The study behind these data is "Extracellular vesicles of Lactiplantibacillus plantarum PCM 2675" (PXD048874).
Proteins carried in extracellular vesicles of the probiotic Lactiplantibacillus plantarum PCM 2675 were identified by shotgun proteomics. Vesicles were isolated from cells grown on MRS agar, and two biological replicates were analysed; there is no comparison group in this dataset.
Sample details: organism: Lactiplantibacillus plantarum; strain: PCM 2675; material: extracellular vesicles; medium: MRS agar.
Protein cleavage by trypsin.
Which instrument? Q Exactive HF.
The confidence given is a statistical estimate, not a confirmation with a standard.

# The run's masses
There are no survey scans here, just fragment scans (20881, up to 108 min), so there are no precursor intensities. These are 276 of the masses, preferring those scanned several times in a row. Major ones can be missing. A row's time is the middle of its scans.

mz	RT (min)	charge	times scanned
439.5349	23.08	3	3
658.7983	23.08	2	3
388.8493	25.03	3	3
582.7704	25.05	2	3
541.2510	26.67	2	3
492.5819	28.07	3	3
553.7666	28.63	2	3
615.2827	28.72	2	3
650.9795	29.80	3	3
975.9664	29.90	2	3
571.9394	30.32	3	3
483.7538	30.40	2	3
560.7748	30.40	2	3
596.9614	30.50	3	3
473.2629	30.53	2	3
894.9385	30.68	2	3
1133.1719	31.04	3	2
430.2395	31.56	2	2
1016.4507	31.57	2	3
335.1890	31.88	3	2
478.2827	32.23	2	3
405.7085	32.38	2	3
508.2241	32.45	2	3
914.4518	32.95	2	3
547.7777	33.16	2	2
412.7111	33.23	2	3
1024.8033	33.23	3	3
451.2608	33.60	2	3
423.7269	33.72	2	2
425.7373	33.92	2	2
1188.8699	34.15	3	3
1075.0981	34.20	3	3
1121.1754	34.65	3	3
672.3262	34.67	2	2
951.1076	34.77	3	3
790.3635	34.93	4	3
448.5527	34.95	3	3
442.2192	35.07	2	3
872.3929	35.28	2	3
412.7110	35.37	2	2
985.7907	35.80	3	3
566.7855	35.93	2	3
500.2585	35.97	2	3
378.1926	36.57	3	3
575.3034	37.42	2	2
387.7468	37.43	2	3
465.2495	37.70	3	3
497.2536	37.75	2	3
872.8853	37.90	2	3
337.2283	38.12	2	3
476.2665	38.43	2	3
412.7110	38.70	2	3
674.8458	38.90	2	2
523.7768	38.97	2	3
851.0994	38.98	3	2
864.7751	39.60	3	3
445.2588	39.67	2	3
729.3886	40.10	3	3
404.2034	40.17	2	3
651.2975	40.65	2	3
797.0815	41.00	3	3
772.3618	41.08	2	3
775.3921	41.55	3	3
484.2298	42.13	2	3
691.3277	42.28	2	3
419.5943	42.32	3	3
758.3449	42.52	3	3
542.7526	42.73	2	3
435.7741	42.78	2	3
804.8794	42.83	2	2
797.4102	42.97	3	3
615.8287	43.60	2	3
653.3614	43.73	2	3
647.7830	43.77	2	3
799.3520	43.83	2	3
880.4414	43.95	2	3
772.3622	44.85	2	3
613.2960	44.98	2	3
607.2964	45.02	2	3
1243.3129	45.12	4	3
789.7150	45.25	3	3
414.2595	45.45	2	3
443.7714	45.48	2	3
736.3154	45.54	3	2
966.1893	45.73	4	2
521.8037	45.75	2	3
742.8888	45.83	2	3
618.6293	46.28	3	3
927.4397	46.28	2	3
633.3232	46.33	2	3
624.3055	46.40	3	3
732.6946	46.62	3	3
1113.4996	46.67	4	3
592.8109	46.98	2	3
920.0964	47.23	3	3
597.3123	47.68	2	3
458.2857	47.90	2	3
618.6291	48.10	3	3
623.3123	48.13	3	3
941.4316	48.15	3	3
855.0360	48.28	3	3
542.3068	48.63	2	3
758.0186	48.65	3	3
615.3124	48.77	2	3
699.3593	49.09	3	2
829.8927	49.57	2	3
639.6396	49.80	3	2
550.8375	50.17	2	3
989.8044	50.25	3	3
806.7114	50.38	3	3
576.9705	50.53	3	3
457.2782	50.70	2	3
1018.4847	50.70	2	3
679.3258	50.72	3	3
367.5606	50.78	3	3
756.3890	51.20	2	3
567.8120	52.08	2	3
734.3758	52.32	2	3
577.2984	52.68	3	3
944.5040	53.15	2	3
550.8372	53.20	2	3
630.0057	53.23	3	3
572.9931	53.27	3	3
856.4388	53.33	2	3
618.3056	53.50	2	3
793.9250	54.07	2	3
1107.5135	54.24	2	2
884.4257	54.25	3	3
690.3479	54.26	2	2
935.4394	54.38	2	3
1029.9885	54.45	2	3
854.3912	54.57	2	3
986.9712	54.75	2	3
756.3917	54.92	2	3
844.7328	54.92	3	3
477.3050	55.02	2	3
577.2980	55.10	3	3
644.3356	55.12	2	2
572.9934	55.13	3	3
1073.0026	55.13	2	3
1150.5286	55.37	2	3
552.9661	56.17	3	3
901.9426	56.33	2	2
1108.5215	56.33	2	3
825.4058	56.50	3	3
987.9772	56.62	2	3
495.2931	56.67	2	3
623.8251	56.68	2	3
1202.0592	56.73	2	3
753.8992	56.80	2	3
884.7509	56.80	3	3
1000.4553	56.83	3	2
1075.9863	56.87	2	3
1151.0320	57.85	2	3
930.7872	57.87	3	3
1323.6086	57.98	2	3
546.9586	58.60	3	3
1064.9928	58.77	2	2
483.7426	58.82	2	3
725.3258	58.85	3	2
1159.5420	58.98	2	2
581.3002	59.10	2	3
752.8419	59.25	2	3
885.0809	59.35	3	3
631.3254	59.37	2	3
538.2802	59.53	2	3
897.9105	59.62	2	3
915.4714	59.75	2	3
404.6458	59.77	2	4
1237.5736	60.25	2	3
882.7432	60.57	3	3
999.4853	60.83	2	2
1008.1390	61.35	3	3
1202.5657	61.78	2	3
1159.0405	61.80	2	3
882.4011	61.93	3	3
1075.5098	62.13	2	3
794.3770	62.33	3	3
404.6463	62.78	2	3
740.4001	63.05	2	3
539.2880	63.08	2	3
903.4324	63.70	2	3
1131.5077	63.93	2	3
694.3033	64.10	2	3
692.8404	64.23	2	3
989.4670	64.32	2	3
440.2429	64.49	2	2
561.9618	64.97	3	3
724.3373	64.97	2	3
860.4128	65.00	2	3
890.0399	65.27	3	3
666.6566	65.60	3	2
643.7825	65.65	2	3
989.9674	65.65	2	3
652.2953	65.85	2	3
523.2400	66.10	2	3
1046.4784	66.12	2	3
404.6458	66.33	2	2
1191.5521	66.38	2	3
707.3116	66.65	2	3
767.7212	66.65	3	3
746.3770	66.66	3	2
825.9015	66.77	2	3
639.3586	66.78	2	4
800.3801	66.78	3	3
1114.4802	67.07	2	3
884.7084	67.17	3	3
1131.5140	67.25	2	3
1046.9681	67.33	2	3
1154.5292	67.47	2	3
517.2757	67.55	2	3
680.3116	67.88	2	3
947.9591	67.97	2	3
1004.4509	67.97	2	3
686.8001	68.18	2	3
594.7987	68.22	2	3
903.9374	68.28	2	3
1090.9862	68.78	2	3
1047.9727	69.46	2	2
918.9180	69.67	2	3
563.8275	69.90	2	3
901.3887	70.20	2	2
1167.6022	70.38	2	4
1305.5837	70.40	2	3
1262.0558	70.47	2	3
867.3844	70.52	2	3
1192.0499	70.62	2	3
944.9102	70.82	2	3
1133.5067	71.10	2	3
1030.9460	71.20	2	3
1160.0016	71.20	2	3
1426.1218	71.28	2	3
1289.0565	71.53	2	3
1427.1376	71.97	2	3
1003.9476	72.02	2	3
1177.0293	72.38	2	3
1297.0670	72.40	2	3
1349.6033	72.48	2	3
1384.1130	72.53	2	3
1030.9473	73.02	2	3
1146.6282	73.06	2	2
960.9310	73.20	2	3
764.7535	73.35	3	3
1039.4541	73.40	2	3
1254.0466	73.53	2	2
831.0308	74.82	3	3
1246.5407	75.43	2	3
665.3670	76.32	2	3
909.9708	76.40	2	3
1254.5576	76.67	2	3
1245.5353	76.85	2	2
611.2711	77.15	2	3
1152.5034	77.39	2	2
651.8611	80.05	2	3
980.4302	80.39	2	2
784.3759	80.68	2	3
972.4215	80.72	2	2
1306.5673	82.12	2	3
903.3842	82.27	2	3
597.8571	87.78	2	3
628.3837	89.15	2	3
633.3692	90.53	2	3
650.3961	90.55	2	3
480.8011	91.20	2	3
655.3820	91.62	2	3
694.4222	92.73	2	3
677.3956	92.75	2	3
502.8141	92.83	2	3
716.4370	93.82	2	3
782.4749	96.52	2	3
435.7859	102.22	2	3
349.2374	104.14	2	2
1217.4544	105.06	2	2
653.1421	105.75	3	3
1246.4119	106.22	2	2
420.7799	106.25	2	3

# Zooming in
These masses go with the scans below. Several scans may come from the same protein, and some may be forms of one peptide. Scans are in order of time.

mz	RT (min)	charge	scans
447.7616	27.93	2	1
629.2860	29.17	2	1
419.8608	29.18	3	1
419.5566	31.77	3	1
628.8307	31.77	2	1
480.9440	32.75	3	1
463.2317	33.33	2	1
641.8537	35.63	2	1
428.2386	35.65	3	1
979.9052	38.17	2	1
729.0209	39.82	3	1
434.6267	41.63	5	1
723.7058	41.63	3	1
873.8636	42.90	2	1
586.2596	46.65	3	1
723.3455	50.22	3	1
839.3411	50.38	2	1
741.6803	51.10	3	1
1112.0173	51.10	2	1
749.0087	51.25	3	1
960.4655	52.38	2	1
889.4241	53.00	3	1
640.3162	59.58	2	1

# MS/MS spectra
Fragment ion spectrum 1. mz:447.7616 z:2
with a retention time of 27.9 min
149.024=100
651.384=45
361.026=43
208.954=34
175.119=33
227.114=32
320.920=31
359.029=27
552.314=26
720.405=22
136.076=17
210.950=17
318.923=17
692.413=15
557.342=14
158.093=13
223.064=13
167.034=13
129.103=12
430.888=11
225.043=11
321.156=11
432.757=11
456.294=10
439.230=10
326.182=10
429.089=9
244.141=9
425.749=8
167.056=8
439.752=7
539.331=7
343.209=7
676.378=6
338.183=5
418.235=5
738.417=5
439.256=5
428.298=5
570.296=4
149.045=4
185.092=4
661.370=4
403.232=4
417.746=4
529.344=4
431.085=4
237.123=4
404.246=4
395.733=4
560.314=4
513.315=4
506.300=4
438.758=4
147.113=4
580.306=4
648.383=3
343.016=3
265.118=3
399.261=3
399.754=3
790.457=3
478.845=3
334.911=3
Peptide candidates:
* SRVITYR [0.99]
Source protein: Matrixin family metalloprotease (JH395_12475, A0AAQ1BP12, Lactiplantibacillus plantarum)
Peak assignments: {"136.08": "imm Y", "158.09": "y1-NH3", "175.12": "y1", "227.11": "b2-NH3", "244.14": "b2", "321.16": "y2-NH3", "326.18": "b3-NH3", "338.18": "y2", "343.21": "b3", "395.73": "y6-NH3(2+)", "404.25": "y6(2+)", "428.30": "a4", "438.76": "precursor-H2O(2+)", "439.23": "y3", "456.29": "b4", "529.34": "a5", "539.33": "b5-H2O", "552.31": "y4", "557.34": "b5", "651.38": "y5", "692.41": "a6", "720.41": "b6", "790.46": "y6-NH3"}

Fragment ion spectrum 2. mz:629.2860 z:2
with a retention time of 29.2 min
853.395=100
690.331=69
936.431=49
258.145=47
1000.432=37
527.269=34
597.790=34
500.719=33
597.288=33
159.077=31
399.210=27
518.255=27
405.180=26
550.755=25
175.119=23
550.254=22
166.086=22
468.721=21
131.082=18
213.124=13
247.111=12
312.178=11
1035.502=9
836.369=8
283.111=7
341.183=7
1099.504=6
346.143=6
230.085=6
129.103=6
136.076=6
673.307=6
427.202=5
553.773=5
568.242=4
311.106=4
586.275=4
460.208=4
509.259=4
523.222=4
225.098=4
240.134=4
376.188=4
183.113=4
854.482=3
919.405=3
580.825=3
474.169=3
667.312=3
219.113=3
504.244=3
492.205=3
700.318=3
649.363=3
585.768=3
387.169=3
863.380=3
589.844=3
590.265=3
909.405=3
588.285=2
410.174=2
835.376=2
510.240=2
Peptide candidates:
* SAVM[Oxidation]YYQSHR [0.99]
Source protein: Matrixin family metalloprotease (JH395_12475, A0AAQ1BP12, Lactiplantibacillus plantarum)
Peak assignments: {"131.08": "a2", "136.08": "imm Y", "159.08": "b2", "175.12": "y1", "225.10": "int(SH)", "240.13": "b3-H2O", "247.11": "int(VM[Oxidation])", "258.15": "b3", "283.11": "int(M[Oxidation]Y-CO)", "311.11": "int(M[Oxidation]Y)", "312.18": "y2", "341.18": "b4-CH4SO", "387.17": "b4-H2O", "399.21": "y3", "405.18": "b4", "410.17": "int(VM[Oxidation]Y)", "427.20": "y6(2+)", "468.72": "y7-CH4SO(2+)", "474.17": "int(M[Oxidation]YY)", "492.21": "y7-NH3(2+)", "500.72": "y7(2+)", "504.24": "b5-CH4SO", "509.26": "y4-H2O", "510.24": "y4-NH3", "518.26": "y8-CH4SO(2+)", "527.27": "y4", "550.25": "y8(2+)", "550.76": "y8(2+)+i", "553.77": "y9-CH4SO(2+)", "568.24": "b5", "585.77": "y9(2+)", "597.29": "precursor-CH4SO(2+)", "597.79": "precursor-CH4SO(2+)+i", "667.31": "b6-CH4SO", "673.31": "y5-NH3", "690.33": "y5", "836.37": "y6-NH3", "853.40": "y6", "936.43": "y7-CH4SO", "1000.43": "y7", "1035.50": "y8-CH4SO", "1099.50": "y8"}

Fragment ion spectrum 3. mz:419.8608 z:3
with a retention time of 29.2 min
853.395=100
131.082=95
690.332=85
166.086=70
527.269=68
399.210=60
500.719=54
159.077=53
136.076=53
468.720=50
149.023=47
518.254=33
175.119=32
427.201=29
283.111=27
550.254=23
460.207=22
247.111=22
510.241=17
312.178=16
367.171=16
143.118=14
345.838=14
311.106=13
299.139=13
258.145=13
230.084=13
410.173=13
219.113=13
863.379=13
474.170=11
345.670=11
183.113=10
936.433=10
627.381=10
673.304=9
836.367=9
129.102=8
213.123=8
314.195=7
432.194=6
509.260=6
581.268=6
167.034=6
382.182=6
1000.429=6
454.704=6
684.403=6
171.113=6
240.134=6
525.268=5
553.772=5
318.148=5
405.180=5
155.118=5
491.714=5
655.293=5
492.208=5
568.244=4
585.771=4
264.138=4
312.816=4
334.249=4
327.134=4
The same neutral mass as scan 2, at another charge and at about the same time. Shared peaks include that scan's y4, y5, y6, y6(2+), y7, y7(2+), y8(2+) and y9(2+).
Peptide candidates:
* SAVM[Oxidation]YYQSHR [0.99]
Source protein: Matrixin family metalloprotease (JH395_12475, A0AAQ1BP12, Lactiplantibacillus plantarum)
Peak assignments: {"131.08": "a2", "136.08": "imm Y", "143.12": "int(AV-CO)", "159.08": "b2", "171.11": "int(AV)", "175.12": "y1", "240.13": "b3-H2O", "247.11": "int(VM[Oxidation])", "258.15": "b3", "264.14": "y4(2+)", "283.11": "int(M[Oxidation]Y-CO)", "299.14": "int(YY-CO)", "311.11": "int(M[Oxidation]Y)", "312.18": "y2", "318.15": "int(AVM[Oxidation])", "327.13": "int(YY)", "345.67": "y5(2+)", "367.17": "y8(3+)", "382.18": "y3-NH3", "399.21": "y3", "405.18": "b4", "410.17": "int(VM[Oxidation]Y)", "427.20": "y6(2+)", "468.72": "y7-CH4SO(2+)", "474.17": "int(M[Oxidation]YY)", "491.71": "y7-H2O(2+)", "492.21": "y7-NH3(2+)", "500.72": "y7(2+)", "509.26": "y4-H2O", "510.24": "y4-NH3", "518.25": "y8-CH4SO(2+)", "527.27": "y4", "550.25": "y8(2+)", "553.77": "y9-CH4SO(2+)", "568.24": "b5", "585.77": "y9(2+)", "673.30": "y5-NH3", "690.33": "y5", "836.37": "y6-NH3", "853.40": "y6", "936.43": "y7-CH4SO", "1000.43": "y7"}

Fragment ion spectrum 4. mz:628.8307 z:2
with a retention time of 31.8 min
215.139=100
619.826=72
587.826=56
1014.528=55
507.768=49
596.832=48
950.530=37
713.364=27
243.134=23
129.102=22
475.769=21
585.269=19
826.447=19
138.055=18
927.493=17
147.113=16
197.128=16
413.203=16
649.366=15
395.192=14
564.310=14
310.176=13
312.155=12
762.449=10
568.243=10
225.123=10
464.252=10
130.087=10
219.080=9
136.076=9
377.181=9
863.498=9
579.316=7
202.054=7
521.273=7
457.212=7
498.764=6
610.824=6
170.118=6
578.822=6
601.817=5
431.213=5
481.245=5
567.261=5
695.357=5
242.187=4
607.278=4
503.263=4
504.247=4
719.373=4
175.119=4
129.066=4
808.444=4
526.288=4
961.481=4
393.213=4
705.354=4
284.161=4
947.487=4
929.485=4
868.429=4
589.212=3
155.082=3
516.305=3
Peptide candidates:
* EISTLKQM[Oxidation]YK [0.99]
Source protein: Matrixin family metalloprotease (JH395_12475, A0AAQ1BP12, Lactiplantibacillus plantarum)
Peak assignments: {"129.10": "y1-H2O", "130.09": "y1-NH3", "136.08": "imm Y", "147.11": "y1", "215.14": "a2", "225.12": "b2-H2O", "242.19": "int(LK)", "243.13": "b2", "310.18": "y2", "312.16": "b3-H2O", "393.21": "y3-CH4SO", "413.20": "b4-H2O", "431.21": "b4", "457.21": "y3", "464.25": "y7(2+)", "475.77": "y8-CH4SO(2+)", "498.76": "y8-H2O(2+)", "507.77": "y8(2+)", "521.27": "y4-CH4SO", "526.29": "b5-H2O", "564.31": "y9(2+)", "567.26": "y4-H2O", "568.24": "y4-NH3", "585.27": "y4", "596.83": "precursor-CH4SO(2+)", "619.83": "precursor-H2O(2+)", "649.37": "y5-CH4SO", "713.36": "y5", "762.45": "y6-CH4SO", "826.45": "y6", "863.50": "y7-CH4SO", "927.49": "y7", "947.49": "b8", "950.53": "y8-CH4SO", "1014.53": "y8"}

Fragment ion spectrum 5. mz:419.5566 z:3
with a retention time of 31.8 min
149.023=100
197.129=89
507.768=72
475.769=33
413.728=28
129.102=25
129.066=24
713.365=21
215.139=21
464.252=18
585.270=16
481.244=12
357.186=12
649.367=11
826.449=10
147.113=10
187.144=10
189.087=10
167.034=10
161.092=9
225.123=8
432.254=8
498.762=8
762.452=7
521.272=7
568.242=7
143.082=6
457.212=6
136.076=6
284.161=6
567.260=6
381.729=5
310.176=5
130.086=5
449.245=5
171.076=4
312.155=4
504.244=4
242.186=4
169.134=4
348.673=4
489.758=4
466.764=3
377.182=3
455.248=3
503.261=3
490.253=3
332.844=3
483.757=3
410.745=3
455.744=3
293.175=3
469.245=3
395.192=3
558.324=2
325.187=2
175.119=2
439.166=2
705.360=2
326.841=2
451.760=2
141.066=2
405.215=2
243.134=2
Same neutral mass as scan 4, in a different charge state and at about the same time. Shared peaks include scan 4's y1, y2, y3, y4, y5, y6, y7(2+) and y8(2+).
Peptide candidates:
* EISTLKQM[Oxidation]YK [0.99]
Source protein: Matrixin family metalloprotease (JH395_12475, A0AAQ1BP12, Lactiplantibacillus plantarum)
Peak assignments: {"129.10": "y1-H2O", "130.09": "y1-NH3", "136.08": "imm Y", "147.11": "y1", "215.14": "a2", "225.12": "b2-H2O", "243.13": "b2", "310.18": "y2", "312.16": "b3-H2O", "325.19": "y5-CH4SO(2+)", "348.67": "y5-NH3(2+)", "357.19": "y5(2+)", "381.73": "y6-CH4SO(2+)", "405.22": "y6-NH3(2+)", "413.73": "y6(2+)", "432.25": "y7-CH4SO(2+)", "439.17": "int(QM[Oxidation]Y)", "455.25": "y7-H2O(2+)", "455.74": "y7-NH3(2+)", "457.21": "y3", "464.25": "y7(2+)", "475.77": "y8-CH4SO(2+)", "498.76": "y8-H2O(2+)", "507.77": "y8(2+)", "521.27": "y4-CH4SO", "567.26": "y4-H2O", "568.24": "y4-NH3", "585.27": "y4", "649.37": "y5-CH4SO", "713.37": "y5", "762.45": "y6-CH4SO", "826.45": "y6"}

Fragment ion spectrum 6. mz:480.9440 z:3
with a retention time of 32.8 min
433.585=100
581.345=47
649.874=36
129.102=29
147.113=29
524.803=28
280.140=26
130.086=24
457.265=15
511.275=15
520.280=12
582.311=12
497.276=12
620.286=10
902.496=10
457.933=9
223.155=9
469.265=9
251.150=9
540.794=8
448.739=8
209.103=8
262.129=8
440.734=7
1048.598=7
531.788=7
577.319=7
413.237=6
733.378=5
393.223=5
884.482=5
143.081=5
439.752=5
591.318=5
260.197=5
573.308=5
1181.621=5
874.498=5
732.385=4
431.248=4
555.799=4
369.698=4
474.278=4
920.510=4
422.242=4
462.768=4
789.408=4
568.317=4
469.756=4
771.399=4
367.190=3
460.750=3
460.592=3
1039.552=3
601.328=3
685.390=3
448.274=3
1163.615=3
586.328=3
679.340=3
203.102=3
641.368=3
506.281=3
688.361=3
Peptide candidates:
* AAHITTREISTLK [0.99]
Source protein: Matrixin family metalloprotease (JH395_12475, A0AAQ1BP12, Lactiplantibacillus plantarum)
Peak assignments: {"129.10": "y1-H2O", "130.09": "y1-NH3", "143.08": "b2", "147.11": "y1", "203.10": "int(TT)", "209.10": "int(AH)", "223.16": "int(HI-CO)", "251.15": "int(HI)", "260.20": "y2", "262.13": "b3-H2O", "280.14": "b3", "393.22": "b4", "431.25": "y4-NH3", "433.59": "y11(3+)", "440.73": "b8(2+)", "448.27": "y4", "457.27": "y12(3+)", "474.28": "y8(2+)", "497.28": "b9(2+)", "524.80": "y9(2+)", "531.79": "b10-H2O(2+)", "540.79": "b10(2+)", "581.35": "y10(2+)", "582.31": "b11-H2O(2+)", "591.32": "b11(2+)", "649.87": "y11(2+)", "685.39": "y12(2+)", "1048.60": "y9", "1163.62": "b11-H2O", "1181.62": "b11"}

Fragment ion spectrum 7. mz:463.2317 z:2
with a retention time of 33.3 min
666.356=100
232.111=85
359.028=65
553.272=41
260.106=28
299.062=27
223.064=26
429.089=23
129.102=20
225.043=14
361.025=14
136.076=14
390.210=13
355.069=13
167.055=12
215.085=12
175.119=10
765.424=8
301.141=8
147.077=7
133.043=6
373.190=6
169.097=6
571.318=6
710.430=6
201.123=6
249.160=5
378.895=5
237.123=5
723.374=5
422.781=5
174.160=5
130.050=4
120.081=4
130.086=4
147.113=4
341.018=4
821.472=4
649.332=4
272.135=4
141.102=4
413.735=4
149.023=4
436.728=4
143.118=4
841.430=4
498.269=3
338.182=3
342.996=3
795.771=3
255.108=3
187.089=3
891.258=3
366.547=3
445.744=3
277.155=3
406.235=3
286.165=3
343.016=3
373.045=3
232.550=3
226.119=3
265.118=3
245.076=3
Peptide candidates:
* C[Carbamidomethyl]VIYTNR [0.80]
Source protein: Matrixin family metalloprotease (JH395_12475, A0AAQ1BP12, Lactiplantibacillus plantarum), if the peptide is right
Peak assignments: {"133.04": "a1", "136.08": "imm Y", "175.12": "y1", "232.11": "a2", "237.12": "int(YT-CO)", "249.16": "int(IY-CO)", "260.11": "b2", "265.12": "int(YT)", "272.14": "y2-NH3", "277.16": "int(IY)", "373.19": "b3", "390.21": "y3", "553.27": "y4", "649.33": "y5-NH3", "666.36": "y5", "765.42": "y6"}

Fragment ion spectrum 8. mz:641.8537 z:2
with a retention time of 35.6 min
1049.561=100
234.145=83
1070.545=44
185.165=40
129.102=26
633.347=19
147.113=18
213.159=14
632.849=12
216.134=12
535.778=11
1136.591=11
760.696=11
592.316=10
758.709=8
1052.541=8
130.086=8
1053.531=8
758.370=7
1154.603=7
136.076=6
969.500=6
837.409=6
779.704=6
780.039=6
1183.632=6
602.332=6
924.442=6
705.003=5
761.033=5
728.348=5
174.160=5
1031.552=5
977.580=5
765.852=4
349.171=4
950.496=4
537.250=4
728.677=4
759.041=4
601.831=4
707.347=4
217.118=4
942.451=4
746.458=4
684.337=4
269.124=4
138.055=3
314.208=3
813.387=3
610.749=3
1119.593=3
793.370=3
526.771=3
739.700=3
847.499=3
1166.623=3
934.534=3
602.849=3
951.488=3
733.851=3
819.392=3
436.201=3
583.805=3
Peptide candidates:
* VITYRITSDSK [0.99]
Source protein: Matrixin family metalloprotease (JH395_12475, A0AAQ1BP12, Lactiplantibacillus plantarum)
Peak assignments: {"129.10": "y1-H2O", "130.09": "y1-NH3", "136.08": "imm Y", "147.11": "y1", "185.17": "a2", "213.16": "b2", "216.13": "y2-H2O", "217.12": "y2-NH3", "234.15": "y2", "269.12": "y5(2+)", "314.21": "b3", "349.17": "y3", "436.20": "y4", "526.77": "y9-H2O(2+)", "535.78": "y9(2+)", "537.25": "y5", "583.81": "y10-NH3(2+)", "592.32": "y10(2+)", "632.85": "precursor-H2O(2+)", "633.35": "precursor-NH3(2+)", "746.46": "b6", "847.50": "b7", "934.53": "b8", "951.49": "y8-H2O", "969.50": "y8", "1031.55": "b9-H2O", "1049.56": "b9", "1052.54": "y9-H2O", "1053.53": "y9-NH3", "1070.55": "y9", "1136.59": "b10", "1183.63": "y10"}

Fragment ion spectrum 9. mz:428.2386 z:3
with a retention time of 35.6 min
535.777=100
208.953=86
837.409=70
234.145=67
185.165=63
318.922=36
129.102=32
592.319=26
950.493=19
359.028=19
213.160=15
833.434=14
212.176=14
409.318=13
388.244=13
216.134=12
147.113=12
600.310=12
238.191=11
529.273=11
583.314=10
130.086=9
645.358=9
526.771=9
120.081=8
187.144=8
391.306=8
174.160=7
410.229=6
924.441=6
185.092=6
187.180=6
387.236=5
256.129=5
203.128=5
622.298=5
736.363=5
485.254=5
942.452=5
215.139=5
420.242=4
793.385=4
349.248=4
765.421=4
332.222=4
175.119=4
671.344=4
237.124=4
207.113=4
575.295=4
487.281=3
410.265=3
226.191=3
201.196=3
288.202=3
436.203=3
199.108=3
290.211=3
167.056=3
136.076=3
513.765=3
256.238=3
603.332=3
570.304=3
The same neutral mass as scan 8, in a different charge state and at about the same time. Shared peaks include that scan's b2, y1, y2, y4, y9(2+) and y10(2+).
Peptide candidates:
* VITYRITSDSK [0.99]
Source protein: Matrixin family metalloprotease (JH395_12475, A0AAQ1BP12, Lactiplantibacillus plantarum)
Peak assignments: {"129.10": "y1-H2O", "130.09": "y1-NH3", "136.08": "imm Y", "147.11": "y1", "185.17": "a2", "213.16": "b2", "216.13": "y2-H2O", "234.15": "y2", "436.20": "y4", "485.25": "y8(2+)", "526.77": "y9-H2O(2+)", "535.78": "y9(2+)", "583.31": "y10-H2O(2+)", "592.32": "y10(2+)"}

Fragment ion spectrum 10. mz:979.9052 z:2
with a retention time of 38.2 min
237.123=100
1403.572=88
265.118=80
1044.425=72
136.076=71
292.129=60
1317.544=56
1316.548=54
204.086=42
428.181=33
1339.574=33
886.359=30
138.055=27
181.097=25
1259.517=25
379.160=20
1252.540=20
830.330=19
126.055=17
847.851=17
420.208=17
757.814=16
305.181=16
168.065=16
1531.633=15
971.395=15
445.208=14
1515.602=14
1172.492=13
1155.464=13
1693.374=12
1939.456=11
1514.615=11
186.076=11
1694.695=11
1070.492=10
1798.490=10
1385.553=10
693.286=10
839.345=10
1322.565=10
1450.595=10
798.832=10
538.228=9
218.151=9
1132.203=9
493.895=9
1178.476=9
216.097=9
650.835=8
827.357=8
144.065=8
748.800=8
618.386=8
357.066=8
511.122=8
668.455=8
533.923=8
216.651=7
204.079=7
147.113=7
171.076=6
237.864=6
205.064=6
Peptide candidates:
* TYYQSGSQGTTW[Dioxidation]M[Oxidation]DSAK [0.90]
Source protein: Matrixin family metalloprotease (JH395_12475, A0AAQ1BP12, Lactiplantibacillus plantarum)
Peak assignments: {"136.08": "imm Y", "147.11": "y1", "216.10": "int(QS)", "218.15": "y2", "237.12": "a2", "265.12": "b2", "292.13": "int(YQ)", "305.18": "y3", "379.16": "int(YQS)", "420.21": "y4", "428.18": "b3", "538.23": "b4-H2O", "693.29": "y13-H2O(2+)", "839.35": "y15-NH3(2+)", "847.85": "y15(2+)", "886.36": "y7", "971.40": "precursor-NH3(2+)", "1044.43": "y9", "1155.46": "y10-NH3", "1172.49": "y10", "1252.54": "y12-CH4SO", "1259.52": "y11", "1316.55": "y12", "1317.54": "y12+i", "1339.57": "y13-CH4SO", "1385.55": "y13-H2O", "1403.57": "y13", "1514.62": "y14-NH3", "1531.63": "y14", "1694.70": "y15"}

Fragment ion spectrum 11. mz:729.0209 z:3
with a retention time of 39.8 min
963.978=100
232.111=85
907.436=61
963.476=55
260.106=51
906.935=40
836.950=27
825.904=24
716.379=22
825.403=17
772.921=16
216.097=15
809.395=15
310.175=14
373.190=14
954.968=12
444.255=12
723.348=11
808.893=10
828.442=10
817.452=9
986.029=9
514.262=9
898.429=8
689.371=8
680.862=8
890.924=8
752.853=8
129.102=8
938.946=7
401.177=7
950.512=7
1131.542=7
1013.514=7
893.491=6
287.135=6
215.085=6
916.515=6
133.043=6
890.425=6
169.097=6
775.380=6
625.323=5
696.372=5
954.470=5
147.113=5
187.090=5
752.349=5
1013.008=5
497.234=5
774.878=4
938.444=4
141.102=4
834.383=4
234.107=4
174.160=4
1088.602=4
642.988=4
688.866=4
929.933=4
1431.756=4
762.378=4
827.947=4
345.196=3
Peptide candidates:
* C[Carbamidomethyl]VIYTNRFPASNHSVEYK [0.99]
Source protein: Matrixin family metalloprotease (JH395_12475, A0AAQ1BP12, Lactiplantibacillus plantarum)
Peak assignments: {"129.10": "y1-H2O", "133.04": "a1", "141.10": "int(PA-CO)", "147.11": "y1", "169.10": "int(PA)", "216.10": "int(TN)", "232.11": "a2", "260.11": "b2", "310.18": "y2", "345.20": "a3", "373.19": "b3", "625.32": "y5", "723.35": "precursor-NH3(3+)", "762.38": "y6", "774.88": "y13(2+)", "775.38": "y13(2+)+i", "825.40": "y14(2+)", "825.90": "y14(2+)+i", "890.43": "b7-NH3", "898.43": "y15-NH3(2+)", "906.94": "y15(2+)", "907.44": "b7", "929.93": "b16-NH3(2+)", "938.44": "b16(2+)", "938.95": "b16(2+)+i", "954.47": "y16-H2O(2+)", "954.97": "y16-NH3(2+)", "963.48": "y16(2+)", "963.98": "y16(2+)+i", "1013.01": "y17(2+)", "1013.51": "y17(2+)+i", "1131.54": "y10"}

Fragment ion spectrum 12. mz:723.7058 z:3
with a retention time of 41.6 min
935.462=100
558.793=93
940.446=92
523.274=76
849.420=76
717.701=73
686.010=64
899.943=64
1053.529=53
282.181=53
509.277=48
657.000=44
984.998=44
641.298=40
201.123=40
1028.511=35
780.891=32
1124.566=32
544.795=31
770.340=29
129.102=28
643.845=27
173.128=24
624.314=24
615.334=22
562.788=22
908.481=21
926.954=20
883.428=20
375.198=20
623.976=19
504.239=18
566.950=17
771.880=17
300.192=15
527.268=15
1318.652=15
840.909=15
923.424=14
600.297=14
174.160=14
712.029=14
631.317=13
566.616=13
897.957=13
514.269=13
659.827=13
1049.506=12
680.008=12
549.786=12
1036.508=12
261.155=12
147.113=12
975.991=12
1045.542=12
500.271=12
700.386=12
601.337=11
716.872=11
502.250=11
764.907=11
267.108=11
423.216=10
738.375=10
Peptide candidates:
* LSVATHELGHALGLEHENNK [0.99]
Source protein: Matrixin family metalloprotease (JH395_12475, A0AAQ1BP12, Lactiplantibacillus plantarum)
Peak assignments: {"129.10": "y1-H2O", "147.11": "y1", "173.13": "a2", "201.12": "b2", "261.16": "y2", "267.11": "int(HE)", "282.18": "b3-H2O", "300.19": "b3", "375.20": "y3", "504.24": "y4", "514.27": "b10-H2O(2+)", "523.27": "b10(2+)", "527.27": "y9(2+)", "549.79": "b11-H2O(2+)", "558.79": "b11(2+)", "562.79": "y10(2+)", "615.33": "b12(2+)", "623.98": "y17(3+)", "624.31": "y17(3+)+i", "631.32": "y11(2+)", "641.30": "y5", "643.85": "b13(2+)", "657.00": "y18(3+)", "659.83": "y12(2+)", "686.01": "y19(3+)", "700.39": "b14(2+)", "717.70": "precursor-H2O(3+)", "738.38": "b7", "764.91": "b15(2+)", "770.34": "y6", "771.88": "y14-H2O(2+)", "780.89": "y14(2+)", "840.91": "y15-NH3(2+)", "849.42": "y15(2+)", "883.43": "y7", "897.96": "b17(2+)", "899.94": "y16(2+)", "908.48": "b9", "923.42": "y8-NH3", "926.95": "y17-NH3(2+)", "935.46": "y17(2+)", "940.45": "y8", "975.99": "y18-H2O(2+)", "985.00": "y18(2+)", "1028.51": "y19(2+)", "1036.51": "y9-NH3", "1045.54": "b10", "1053.53": "y9", "1124.57": "y10", "1318.65": "y12"}

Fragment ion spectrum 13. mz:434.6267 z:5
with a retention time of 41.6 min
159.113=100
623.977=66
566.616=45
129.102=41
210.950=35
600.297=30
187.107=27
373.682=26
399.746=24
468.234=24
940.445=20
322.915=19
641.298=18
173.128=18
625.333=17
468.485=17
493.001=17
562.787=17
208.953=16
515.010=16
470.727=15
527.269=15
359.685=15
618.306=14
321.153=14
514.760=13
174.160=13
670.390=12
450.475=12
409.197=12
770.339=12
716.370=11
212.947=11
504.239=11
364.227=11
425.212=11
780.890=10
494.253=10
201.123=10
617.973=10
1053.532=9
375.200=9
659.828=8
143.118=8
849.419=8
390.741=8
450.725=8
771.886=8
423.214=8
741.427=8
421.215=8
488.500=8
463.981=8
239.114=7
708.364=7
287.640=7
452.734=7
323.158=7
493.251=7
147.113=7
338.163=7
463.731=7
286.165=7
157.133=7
Same neutral mass as scan 12, in a different charge state and at about the same time. The peaks in common include scan 12's y8, y9, y9(2+), y10(2+), y12(2+), y14(2+), y15(2+) and y17(3+).
Peptide candidates:
* LSVATHELGHALGLEHENNK [0.99]
Source protein: Matrixin family metalloprotease (JH395_12475, A0AAQ1BP12, Lactiplantibacillus plantarum)
Peak assignments: {"129.10": "y1-H2O", "147.11": "y1", "173.13": "a2", "201.12": "b2", "321.15": "y5(2+)", "375.20": "y3", "421.22": "y11(3+)", "470.73": "y8(2+)", "504.24": "y4", "527.27": "y9(2+)", "562.79": "y10(2+)", "566.62": "y15(3+)", "600.30": "y16(3+)", "623.98": "y17(3+)", "641.30": "y5", "659.83": "y12(2+)", "716.37": "y13(2+)", "770.34": "y6", "771.89": "y14-H2O(2+)", "780.89": "y14(2+)", "849.42": "y15(2+)", "940.45": "y8", "1053.53": "y9"}

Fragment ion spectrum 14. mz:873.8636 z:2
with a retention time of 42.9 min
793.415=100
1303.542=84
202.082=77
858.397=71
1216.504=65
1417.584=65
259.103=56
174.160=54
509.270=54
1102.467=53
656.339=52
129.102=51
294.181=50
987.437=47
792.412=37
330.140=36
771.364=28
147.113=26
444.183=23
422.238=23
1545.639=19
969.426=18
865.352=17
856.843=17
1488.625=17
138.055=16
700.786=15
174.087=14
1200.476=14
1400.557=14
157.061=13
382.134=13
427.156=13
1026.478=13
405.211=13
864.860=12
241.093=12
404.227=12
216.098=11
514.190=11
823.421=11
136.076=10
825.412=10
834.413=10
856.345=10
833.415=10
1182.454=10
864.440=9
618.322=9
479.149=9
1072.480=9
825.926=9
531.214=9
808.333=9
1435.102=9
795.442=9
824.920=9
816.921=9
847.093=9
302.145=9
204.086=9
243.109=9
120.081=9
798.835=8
Peptide candidates:
* NSGANSNDESDFSQFK [0.99]
Source protein: Pheromone (JH395_10475, A0A0G9GKL5, Lactiplantibacillus plantarum)
Peak assignments: {"120.08": "imm F", "129.10": "y1-H2O", "147.11": "y1", "174.09": "a2", "202.08": "b2", "216.10": "int(SQ)", "241.09": "b3-H2O", "243.11": "int(GAN)", "259.10": "b3", "294.18": "y2", "302.15": "a4", "330.14": "b4", "404.23": "y3-H2O", "405.21": "y3-NH3", "422.24": "y3", "427.16": "b5-NH3", "444.18": "b5", "509.27": "y4", "514.19": "b6-NH3", "531.21": "b6", "656.34": "y5", "700.79": "y12-NH3(2+)", "771.36": "y6", "808.33": "y15-NH3(2+)", "858.40": "y7", "864.86": "precursor-H2O(2+)", "865.35": "precursor-NH3(2+)", "969.43": "y8-H2O", "987.44": "y8", "1102.47": "y9", "1216.50": "y10", "1303.54": "y11", "1400.56": "y12-NH3", "1417.58": "y12", "1488.63": "y13", "1545.64": "y14"}

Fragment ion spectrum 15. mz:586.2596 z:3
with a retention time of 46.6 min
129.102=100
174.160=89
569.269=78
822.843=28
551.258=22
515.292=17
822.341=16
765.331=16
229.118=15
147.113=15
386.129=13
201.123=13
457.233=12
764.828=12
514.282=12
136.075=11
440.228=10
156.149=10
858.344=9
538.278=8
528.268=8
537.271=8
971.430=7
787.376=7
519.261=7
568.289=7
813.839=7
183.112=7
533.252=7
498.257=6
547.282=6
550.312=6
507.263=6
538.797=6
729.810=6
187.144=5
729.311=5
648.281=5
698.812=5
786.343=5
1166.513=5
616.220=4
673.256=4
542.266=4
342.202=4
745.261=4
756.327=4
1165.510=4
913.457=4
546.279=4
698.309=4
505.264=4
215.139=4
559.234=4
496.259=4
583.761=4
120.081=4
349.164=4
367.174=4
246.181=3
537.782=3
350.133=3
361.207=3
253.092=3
Peptide candidates:
* IDAYEGHILETEHDD [0.99]
Source protein: Lipoprotein (JH395_08785, A0A0G9FCI0, Lactiplantibacillus plantarum)
Peak assignments: {"136.08": "imm Y", "201.12": "a2", "229.12": "b2", "386.13": "y3", "616.22": "y5", "729.31": "y12(2+)", "729.81": "y12(2+)+i", "745.26": "y6", "764.83": "y13(2+)", "765.33": "y13(2+)+i", "786.34": "b7", "822.34": "y14(2+)", "822.84": "y14(2+)+i", "858.34": "y7", "971.43": "y8", "1165.51": "y10", "1166.51": "y10+i"}

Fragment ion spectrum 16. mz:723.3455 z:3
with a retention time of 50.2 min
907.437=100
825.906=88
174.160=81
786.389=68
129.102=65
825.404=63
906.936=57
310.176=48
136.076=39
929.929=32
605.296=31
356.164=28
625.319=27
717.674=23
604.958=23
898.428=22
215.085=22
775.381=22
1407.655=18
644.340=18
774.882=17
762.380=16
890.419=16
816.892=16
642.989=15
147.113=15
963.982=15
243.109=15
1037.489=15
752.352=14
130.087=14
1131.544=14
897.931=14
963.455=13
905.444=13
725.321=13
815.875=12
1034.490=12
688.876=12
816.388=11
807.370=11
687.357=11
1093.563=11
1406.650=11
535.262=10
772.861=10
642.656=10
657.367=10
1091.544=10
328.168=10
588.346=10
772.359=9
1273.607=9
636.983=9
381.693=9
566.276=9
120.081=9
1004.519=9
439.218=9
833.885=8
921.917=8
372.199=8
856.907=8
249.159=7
Compared with scan 11, this peptide measures about 17.03 Da lighter. Recurring here: that scan's y1, y2, y5, y6, y10, y13(2+), y14(2+) and y15(2+). Shifted by that mass, divided by the ion's charge: that scan's b3 to 356.16, b7 to 890.42, b16(2+) to 929.93.
Peptide candidates:
* C[Pyro-carbamidomethyl]VIYTNRFPASNHSVEYK [0.70]
Source protein: Matrixin family metalloprotease (JH395_12475, A0AAQ1BP12, Lactiplantibacillus plantarum), if the peptide is right
Peak assignments: {"120.08": "imm F", "129.10": "y1-H2O", "130.09": "y1-NH3", "136.08": "imm Y", "147.11": "y1", "215.09": "a2", "310.18": "y2", "328.17": "a3", "356.16": "b3", "372.20": "int(TNR)", "381.69": "y6(2+)", "439.22": "y3", "535.26": "int(YTNR)", "566.28": "y10(2+)", "604.96": "y15(3+)", "605.30": "y15(3+)+i", "625.32": "y5", "642.66": "y16(3+)", "642.99": "y16(3+)+i", "717.67": "precursor-NH3(3+)", "762.38": "y6", "772.36": "b13(2+)", "772.86": "b13(2+)+i", "774.88": "y13(2+)", "775.38": "y13(2+)+i", "815.88": "b14(2+)", "816.89": "y14-NH3(2+)", "825.40": "y14(2+)", "825.91": "y14(2+)+i", "890.42": "b7", "897.93": "y15-H2O(2+)", "898.43": "y15-NH3(2+)", "906.94": "y15(2+)", "907.44": "y15(2+)+i", "929.93": "b16(2+)", "963.46": "y8", "1034.49": "y9", "1037.49": "b8", "1131.54": "y10", "1406.65": "b12"}

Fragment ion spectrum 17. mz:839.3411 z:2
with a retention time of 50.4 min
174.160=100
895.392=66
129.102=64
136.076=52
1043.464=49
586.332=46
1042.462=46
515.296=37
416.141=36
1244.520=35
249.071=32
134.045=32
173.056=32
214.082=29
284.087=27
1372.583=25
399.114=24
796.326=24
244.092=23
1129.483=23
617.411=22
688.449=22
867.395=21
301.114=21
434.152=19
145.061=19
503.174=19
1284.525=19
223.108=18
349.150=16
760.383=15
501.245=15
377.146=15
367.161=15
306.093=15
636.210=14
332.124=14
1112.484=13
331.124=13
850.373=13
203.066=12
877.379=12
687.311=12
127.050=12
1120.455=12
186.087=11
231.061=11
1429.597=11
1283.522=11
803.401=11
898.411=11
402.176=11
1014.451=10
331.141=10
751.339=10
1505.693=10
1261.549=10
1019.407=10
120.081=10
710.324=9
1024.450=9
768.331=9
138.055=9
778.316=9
Peptide candidates:
* GSSYYTHVFSDQGDD [0.90]
Source protein: Pheromone (JH395_10475, A0A0G9GKL5, Lactiplantibacillus plantarum)
Peak assignments: {"120.08": "imm F", "127.05": "b2-H2O", "134.05": "y1", "136.08": "imm Y", "145.06": "b2", "173.06": "int(GD)", "186.09": "int(QG)", "203.07": "int(SD)", "214.08": "b3-H2O", "231.06": "y2-H2O", "244.09": "int(DQ)", "249.07": "y2", "301.11": "int(DQG)", "306.09": "y3", "331.12": "int(SDQ)", "377.15": "b4-H2O", "402.18": "int(YTH)", "416.14": "y4-H2O", "434.15": "y4", "501.25": "int(YTHV)", "636.21": "y6", "768.33": "a7", "778.32": "b7-H2O", "796.33": "b7", "867.40": "a8", "877.38": "b8-H2O", "895.39": "b8", "1019.41": "y9", "1024.45": "b9-H2O", "1042.46": "b9", "1043.46": "b9+i", "1120.46": "y10", "1244.52": "b11", "1283.52": "y11", "1372.58": "b12", "1429.60": "b13"}

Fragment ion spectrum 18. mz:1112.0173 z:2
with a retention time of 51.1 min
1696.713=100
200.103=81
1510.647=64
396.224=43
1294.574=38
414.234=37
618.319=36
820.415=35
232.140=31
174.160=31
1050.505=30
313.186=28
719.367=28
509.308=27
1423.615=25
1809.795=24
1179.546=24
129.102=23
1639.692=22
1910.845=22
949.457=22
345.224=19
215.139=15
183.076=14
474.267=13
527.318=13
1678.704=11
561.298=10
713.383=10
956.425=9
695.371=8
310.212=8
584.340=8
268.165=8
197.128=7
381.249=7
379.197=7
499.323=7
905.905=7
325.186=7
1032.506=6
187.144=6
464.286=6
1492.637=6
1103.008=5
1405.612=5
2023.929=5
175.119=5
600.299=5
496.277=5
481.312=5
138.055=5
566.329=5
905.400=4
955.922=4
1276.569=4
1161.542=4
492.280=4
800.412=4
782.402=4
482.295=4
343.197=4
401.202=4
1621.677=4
Peptide candidates:
* AQITLGESEDETETTGSEIGR [0.99]
Source protein: Matrixin family metalloprotease (JH395_12475, A0AAQ1BP12, Lactiplantibacillus plantarum)
Peak assignments: {"175.12": "y1", "183.08": "b2-NH3", "187.14": "int(IT-CO)", "197.13": "int(IT-H2O)", "200.10": "b2", "215.14": "int(IT)", "232.14": "y2", "313.19": "b3", "325.19": "int(QIT-H2O)", "343.20": "int(QIT)", "345.22": "y3", "396.22": "b4-H2O", "401.20": "int(TLGE)", "414.23": "b4", "474.27": "y4", "499.32": "a5", "509.31": "b5-H2O", "527.32": "b5", "561.30": "y5", "566.33": "b6-H2O", "584.34": "b6", "618.32": "y6", "695.37": "b7-H2O", "713.38": "b7", "719.37": "y7", "782.40": "b8-H2O", "800.41": "b8", "820.42": "y8", "905.40": "y17(2+)", "905.91": "y17(2+)+i", "949.46": "y9", "955.92": "y18(2+)", "956.43": "y18(2+)+i", "1050.51": "y10", "1103.01": "precursor-H2O(2+)", "1161.54": "y11-H2O", "1179.55": "y11", "1276.57": "y12-H2O", "1294.57": "y12", "1405.61": "y13-H2O", "1423.62": "y13", "1492.64": "y14-H2O", "1510.65": "y14", "1621.68": "y15-H2O", "1639.69": "y15", "1678.70": "y16-H2O", "1696.71": "y16", "1809.80": "y17", "1910.85": "y18", "2023.93": "y19"}

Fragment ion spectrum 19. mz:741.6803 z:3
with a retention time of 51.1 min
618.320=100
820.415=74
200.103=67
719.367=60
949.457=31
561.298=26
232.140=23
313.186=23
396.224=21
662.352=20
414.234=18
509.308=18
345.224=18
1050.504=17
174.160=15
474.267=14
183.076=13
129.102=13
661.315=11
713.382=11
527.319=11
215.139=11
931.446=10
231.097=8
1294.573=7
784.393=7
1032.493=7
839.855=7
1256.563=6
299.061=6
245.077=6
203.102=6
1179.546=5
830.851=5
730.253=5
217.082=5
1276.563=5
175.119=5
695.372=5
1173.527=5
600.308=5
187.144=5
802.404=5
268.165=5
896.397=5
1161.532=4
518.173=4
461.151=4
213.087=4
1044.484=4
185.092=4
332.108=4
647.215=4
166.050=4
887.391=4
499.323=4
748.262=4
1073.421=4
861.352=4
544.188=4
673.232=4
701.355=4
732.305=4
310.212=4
Same neutral mass as scan 18, at another charge and at about the same time. Shared peaks include scan 18's y5, y6, y7, y8, y9, y10, y11 and y12.
Peptide candidates:
* AQITLGESEDETETTGSEIGR [0.99]
Source protein: Matrixin family metalloprotease (JH395_12475, A0AAQ1BP12, Lactiplantibacillus plantarum)
Peak assignments: {"175.12": "y1", "183.08": "b2-NH3", "185.09": "int(TT-H2O)", "187.14": "int(IT-CO)", "200.10": "b2", "203.10": "int(TT)", "213.09": "int(ET-H2O)", "215.14": "int(IT)", "217.08": "int(ES)", "231.10": "int(ET)", "232.14": "y2", "245.08": "int(ED)", "313.19": "b3", "332.11": "int(SED)", "345.22": "y3", "396.22": "b4-H2O", "414.23": "b4", "461.15": "int(ESED)", "474.27": "y4", "499.32": "a5", "509.31": "b5-H2O", "527.32": "b5", "561.30": "y5", "600.31": "y6-H2O", "618.32": "y6", "695.37": "b7-H2O", "701.36": "y7-H2O", "713.38": "b7", "719.37": "y7", "802.40": "y8-H2O", "820.42": "y8", "839.86": "y16-H2O(2+)", "896.40": "y17-H2O(2+)", "931.45": "y9-H2O", "949.46": "y9", "1032.49": "y10-H2O", "1044.48": "b10", "1050.50": "y10", "1161.53": "y11-H2O", "1173.53": "b11", "1179.55": "y11", "1256.56": "b12-H2O", "1276.56": "y12-H2O", "1294.57": "y12"}

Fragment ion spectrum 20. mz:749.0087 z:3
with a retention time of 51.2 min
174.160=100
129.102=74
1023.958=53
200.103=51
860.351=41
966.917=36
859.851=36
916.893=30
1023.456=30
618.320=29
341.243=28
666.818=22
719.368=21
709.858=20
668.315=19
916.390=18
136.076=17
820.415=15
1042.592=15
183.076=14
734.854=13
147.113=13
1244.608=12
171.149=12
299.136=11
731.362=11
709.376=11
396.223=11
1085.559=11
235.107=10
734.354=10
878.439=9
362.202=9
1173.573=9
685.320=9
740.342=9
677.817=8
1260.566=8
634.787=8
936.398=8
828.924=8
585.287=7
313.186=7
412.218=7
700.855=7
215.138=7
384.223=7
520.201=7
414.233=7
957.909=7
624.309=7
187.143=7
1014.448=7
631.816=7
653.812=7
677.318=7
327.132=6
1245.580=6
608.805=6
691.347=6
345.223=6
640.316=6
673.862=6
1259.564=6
Peptide candidates:
* AQITLGESEDETETTGSEIGR plus a sodium ion in place of a proton (+21.982 Da), site not determined [0.40]
Source protein: Matrixin family metalloprotease (JH395_12475, A0AAQ1BP12, Lactiplantibacillus plantarum), if the peptide is right
Peak assignments: {"183.08": "b2-NH3", "200.10": "b2", "313.19": "b3", "345.22": "y3", "396.22": "b4-H2O", "414.23": "b4", "618.32": "y6", "719.37": "y7", "820.42": "y8", "859.85": "y16(2+)", "860.35": "y16(2+)+i", "916.39": "y17(2+)", "916.89": "y17(2+)+i", "957.91": "y18-H2O(2+)", "966.92": "y18(2+)", "1014.45": "y19-H2O(2+)", "1023.46": "y19(2+)", "1023.96": "y19(2+)+i"}

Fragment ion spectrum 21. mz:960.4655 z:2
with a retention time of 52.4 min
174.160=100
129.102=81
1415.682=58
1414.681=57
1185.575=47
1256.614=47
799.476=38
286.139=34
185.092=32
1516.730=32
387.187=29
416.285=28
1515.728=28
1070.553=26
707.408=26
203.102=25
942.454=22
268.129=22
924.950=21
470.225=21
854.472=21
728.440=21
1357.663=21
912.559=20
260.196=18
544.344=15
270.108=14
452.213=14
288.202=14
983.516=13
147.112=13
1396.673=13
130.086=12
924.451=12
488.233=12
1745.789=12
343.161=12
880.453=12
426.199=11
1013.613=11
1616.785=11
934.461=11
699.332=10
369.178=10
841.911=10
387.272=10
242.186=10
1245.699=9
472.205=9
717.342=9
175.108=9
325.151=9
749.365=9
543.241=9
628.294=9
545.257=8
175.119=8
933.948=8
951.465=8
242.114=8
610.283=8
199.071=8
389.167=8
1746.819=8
Peptide candidates:
* TTTTTGTADSEFYQGVIK [0.99]
Source protein: Pheromone (JH395_10475, A0A0G9GKL5, Lactiplantibacillus plantarum)
Peak assignments: {"129.10": "y1-H2O", "130.09": "y1-NH3", "147.11": "y1", "175.11": "a2", "185.09": "b2-H2O", "203.10": "b2", "242.19": "y2-H2O", "260.20": "y2", "286.14": "b3-H2O", "387.19": "b4-H2O", "416.29": "y4", "488.23": "b5-H2O", "544.34": "y5", "545.26": "b6-H2O", "699.33": "y13-NH3(2+)", "707.41": "y6", "717.34": "b8-H2O", "749.37": "y14-H2O(2+)", "854.47": "y7", "951.47": "precursor-H2O(2+)", "983.52": "y8", "1070.55": "y9", "1185.58": "y10", "1256.61": "y11", "1357.66": "y12", "1396.67": "y13-H2O", "1414.68": "y13", "1415.68": "y13+i", "1515.73": "y14", "1516.73": "y14+i", "1616.79": "y15"}

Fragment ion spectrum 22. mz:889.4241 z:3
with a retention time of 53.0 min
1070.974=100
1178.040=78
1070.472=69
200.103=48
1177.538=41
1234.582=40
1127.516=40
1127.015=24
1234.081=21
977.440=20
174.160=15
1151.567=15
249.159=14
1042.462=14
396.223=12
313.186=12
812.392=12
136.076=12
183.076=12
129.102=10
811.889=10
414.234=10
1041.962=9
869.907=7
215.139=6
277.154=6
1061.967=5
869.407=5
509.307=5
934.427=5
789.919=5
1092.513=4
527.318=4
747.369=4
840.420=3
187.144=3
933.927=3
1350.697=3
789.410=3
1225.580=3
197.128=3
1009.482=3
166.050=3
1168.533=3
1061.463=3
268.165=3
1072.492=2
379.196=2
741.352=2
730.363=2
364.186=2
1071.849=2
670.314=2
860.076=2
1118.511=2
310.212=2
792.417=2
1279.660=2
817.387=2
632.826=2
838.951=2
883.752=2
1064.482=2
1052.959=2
Compared with scan 18, this peptide measures about 443.23 Da heavier. Shared peaks include that scan's b2, b3, b4 and b5. Moved by the same mass, divided by the ion's charge: scan 18's y17(2+) to 1127.02 (y20(2+) here), y18(2+) to 1177.54 (y21(2+) here).
Peptide candidates:
* AQITLGESEDETETTGSEIGRTWR [0.90]
Source protein: Matrixin family metalloprotease (JH395_12475, A0AAQ1BP12, Lactiplantibacillus plantarum)
Peak assignments: {"183.08": "b2-NH3", "187.14": "int(IT-CO)", "197.13": "int(IT-H2O)", "200.10": "b2", "215.14": "int(IT)", "313.19": "b3", "396.22": "b4-H2O", "414.23": "b4", "509.31": "b5-H2O", "527.32": "b5", "747.37": "y13(2+)", "811.89": "y14(2+)", "812.39": "y14(2+)+i", "869.41": "y15(2+)", "869.91": "y15(2+)+i", "883.75": "precursor-NH3(3+)", "933.93": "y16(2+)", "934.43": "y16(2+)+i", "977.44": "y17(2+)", "1041.96": "y18(2+)", "1042.46": "y18(2+)+i", "1061.46": "y19-H2O(2+)", "1061.97": "y19-NH3(2+)", "1070.47": "y19(2+)", "1070.97": "y19(2+)+i", "1118.51": "y20-NH3(2+)", "1127.02": "y20(2+)", "1127.52": "y20(2+)+i", "1168.53": "y21-H2O(2+)", "1177.54": "y21(2+)", "1178.04": "y21(2+)+i", "1234.08": "y22(2+)", "1234.58": "y22(2+)+i"}
Probable co-eluting peptide: YLSYSGAQHYVAM[Oxidation]SGDEVGAVAKPDVVATSGSYR [z=4] - b2 277.15, b3 364.19, y6 670.31, y7 741.35, y8 840.42, y11 1151.57, y12 1279.66, y13 1350.70

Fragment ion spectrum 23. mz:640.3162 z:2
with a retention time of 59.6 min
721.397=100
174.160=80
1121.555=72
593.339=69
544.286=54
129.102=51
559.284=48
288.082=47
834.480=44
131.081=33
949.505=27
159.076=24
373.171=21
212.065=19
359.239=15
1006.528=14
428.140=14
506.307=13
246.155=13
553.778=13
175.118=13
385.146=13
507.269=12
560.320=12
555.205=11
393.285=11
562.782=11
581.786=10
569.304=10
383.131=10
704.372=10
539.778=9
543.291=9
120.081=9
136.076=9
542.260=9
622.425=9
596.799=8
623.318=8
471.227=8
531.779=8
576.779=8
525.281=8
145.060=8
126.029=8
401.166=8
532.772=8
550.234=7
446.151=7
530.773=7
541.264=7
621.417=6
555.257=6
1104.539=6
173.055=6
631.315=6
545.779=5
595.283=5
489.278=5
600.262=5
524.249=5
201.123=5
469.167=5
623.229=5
Peptide candidates:
* SAN[Deamidated]GDIQSFLAR [0.99]
Source protein: Pheromone (JH395_10475, A0A0G9GKL5, Lactiplantibacillus plantarum)
Peak assignments: {"120.08": "imm F", "131.08": "a2", "145.06": "int(N[Deamidated]G-CO)", "159.08": "b2", "173.06": "int(N[Deamidated]G)", "175.12": "y1", "246.16": "y2", "288.08": "int(N[Deamidated]GD)", "359.24": "y3", "401.17": "int(N[Deamidated]GDI)", "428.14": "b5-H2O", "446.15": "b5", "489.28": "y4-NH3", "506.31": "y4", "593.34": "y5", "596.80": "y11(2+)", "631.32": "precursor-H2O(2+)", "704.37": "y6-NH3", "721.40": "y6", "834.48": "y7", "949.51": "y8", "1006.53": "y9", "1121.56": "y10"}

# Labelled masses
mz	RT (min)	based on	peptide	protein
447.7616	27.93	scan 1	SRVITYR	Matrixin family metalloprotease (A0AAQ1BP12)
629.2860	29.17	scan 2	SAVM[Oxidation]YYQSHR	Matrixin family metalloprotease (A0AAQ1BP12)
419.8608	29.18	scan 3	SAVM[Oxidation]YYQSHR	Matrixin family metalloprotease (A0AAQ1BP12)
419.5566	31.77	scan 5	EISTLKQM[Oxidation]YK	Matrixin family metalloprotease (A0AAQ1BP12)
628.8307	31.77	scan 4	EISTLKQM[Oxidation]YK	Matrixin family metalloprotease (A0AAQ1BP12)
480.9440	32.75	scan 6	AAHITTREISTLK	Matrixin family metalloprotease (A0AAQ1BP12)
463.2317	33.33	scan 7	C[Carbamidomethyl]VIYTNR (uncertain)	Matrixin family metalloprotease (A0AAQ1BP12), if the peptide is right
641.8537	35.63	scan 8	VITYRITSDSK	Matrixin family metalloprotease (A0AAQ1BP12)
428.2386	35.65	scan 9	VITYRITSDSK	Matrixin family metalloprotease (A0AAQ1BP12)
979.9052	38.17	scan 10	TYYQSGSQGTTW[Dioxidation]M[Oxidation]DSAK	Matrixin family metalloprotease (A0AAQ1BP12)
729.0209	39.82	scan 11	C[Carbamidomethyl]VIYTNRFPASNHSVEYK	Matrixin family metalloprotease (A0AAQ1BP12)
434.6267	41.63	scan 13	LSVATHELGHALGLEHENNK	Matrixin family metalloprotease (A0AAQ1BP12)
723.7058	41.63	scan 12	LSVATHELGHALGLEHENNK	Matrixin family metalloprotease (A0AAQ1BP12)
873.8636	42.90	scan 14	NSGANSNDESDFSQFK	Pheromone (A0A0G9GKL5)
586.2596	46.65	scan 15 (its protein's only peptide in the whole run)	IDAYEGHILETEHDD	Lipoprotein (A0A0G9FCI0) (rests on one peptide)
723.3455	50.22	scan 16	C[Pyro-carbamidomethyl]VIYTNRFPASNHSVEYK (uncertain)	Matrixin family metalloprotease (A0AAQ1BP12), if the peptide is right
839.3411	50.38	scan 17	GSSYYTHVFSDQGDD	Pheromone (A0A0G9GKL5)
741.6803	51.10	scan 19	AQITLGESEDETETTGSEIGR	Matrixin family metalloprotease (A0AAQ1BP12)
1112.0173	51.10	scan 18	AQITLGESEDETETTGSEIGR	Matrixin family metalloprotease (A0AAQ1BP12)
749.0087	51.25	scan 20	AQITLGESEDETETTGSEIGR, carrying a sodium ion in place of a proton (+21.982 Da) at an undetermined site (only a guess)	Matrixin family metalloprotease (A0AAQ1BP12), if the peptide is right
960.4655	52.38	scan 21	TTTTTGTADSEFYQGVIK	Pheromone (A0A0G9GKL5)
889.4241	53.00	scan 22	AQITLGESEDETETTGSEIGRTWR	Matrixin family metalloprotease (A0AAQ1BP12)
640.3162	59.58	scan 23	SAN[Deamidated]GDIQSFLAR	Pheromone (A0A0G9GKL5)

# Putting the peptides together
- Scans 1, 2, 3, 4, 5, 6, 8, 9, 10, 11, 12, 13, 18, 19 and 22: 10 peptides of Matrixin family metalloprotease (JH395_12475, A0AAQ1BP12, Lactiplantibacillus plantarum). These scans cover residues 83-95 and 125-230 of its 230 residues. Scans 7, 16 and 20 may belong here too.
- Scans 14, 17, 21 and 23: 4 peptides of Pheromone (JH395_10475, A0A0G9GKL5, Lactiplantibacillus plantarum). These scans cover residues 44-61, 279-294, 362-373 and 377-391 of its 391 residues.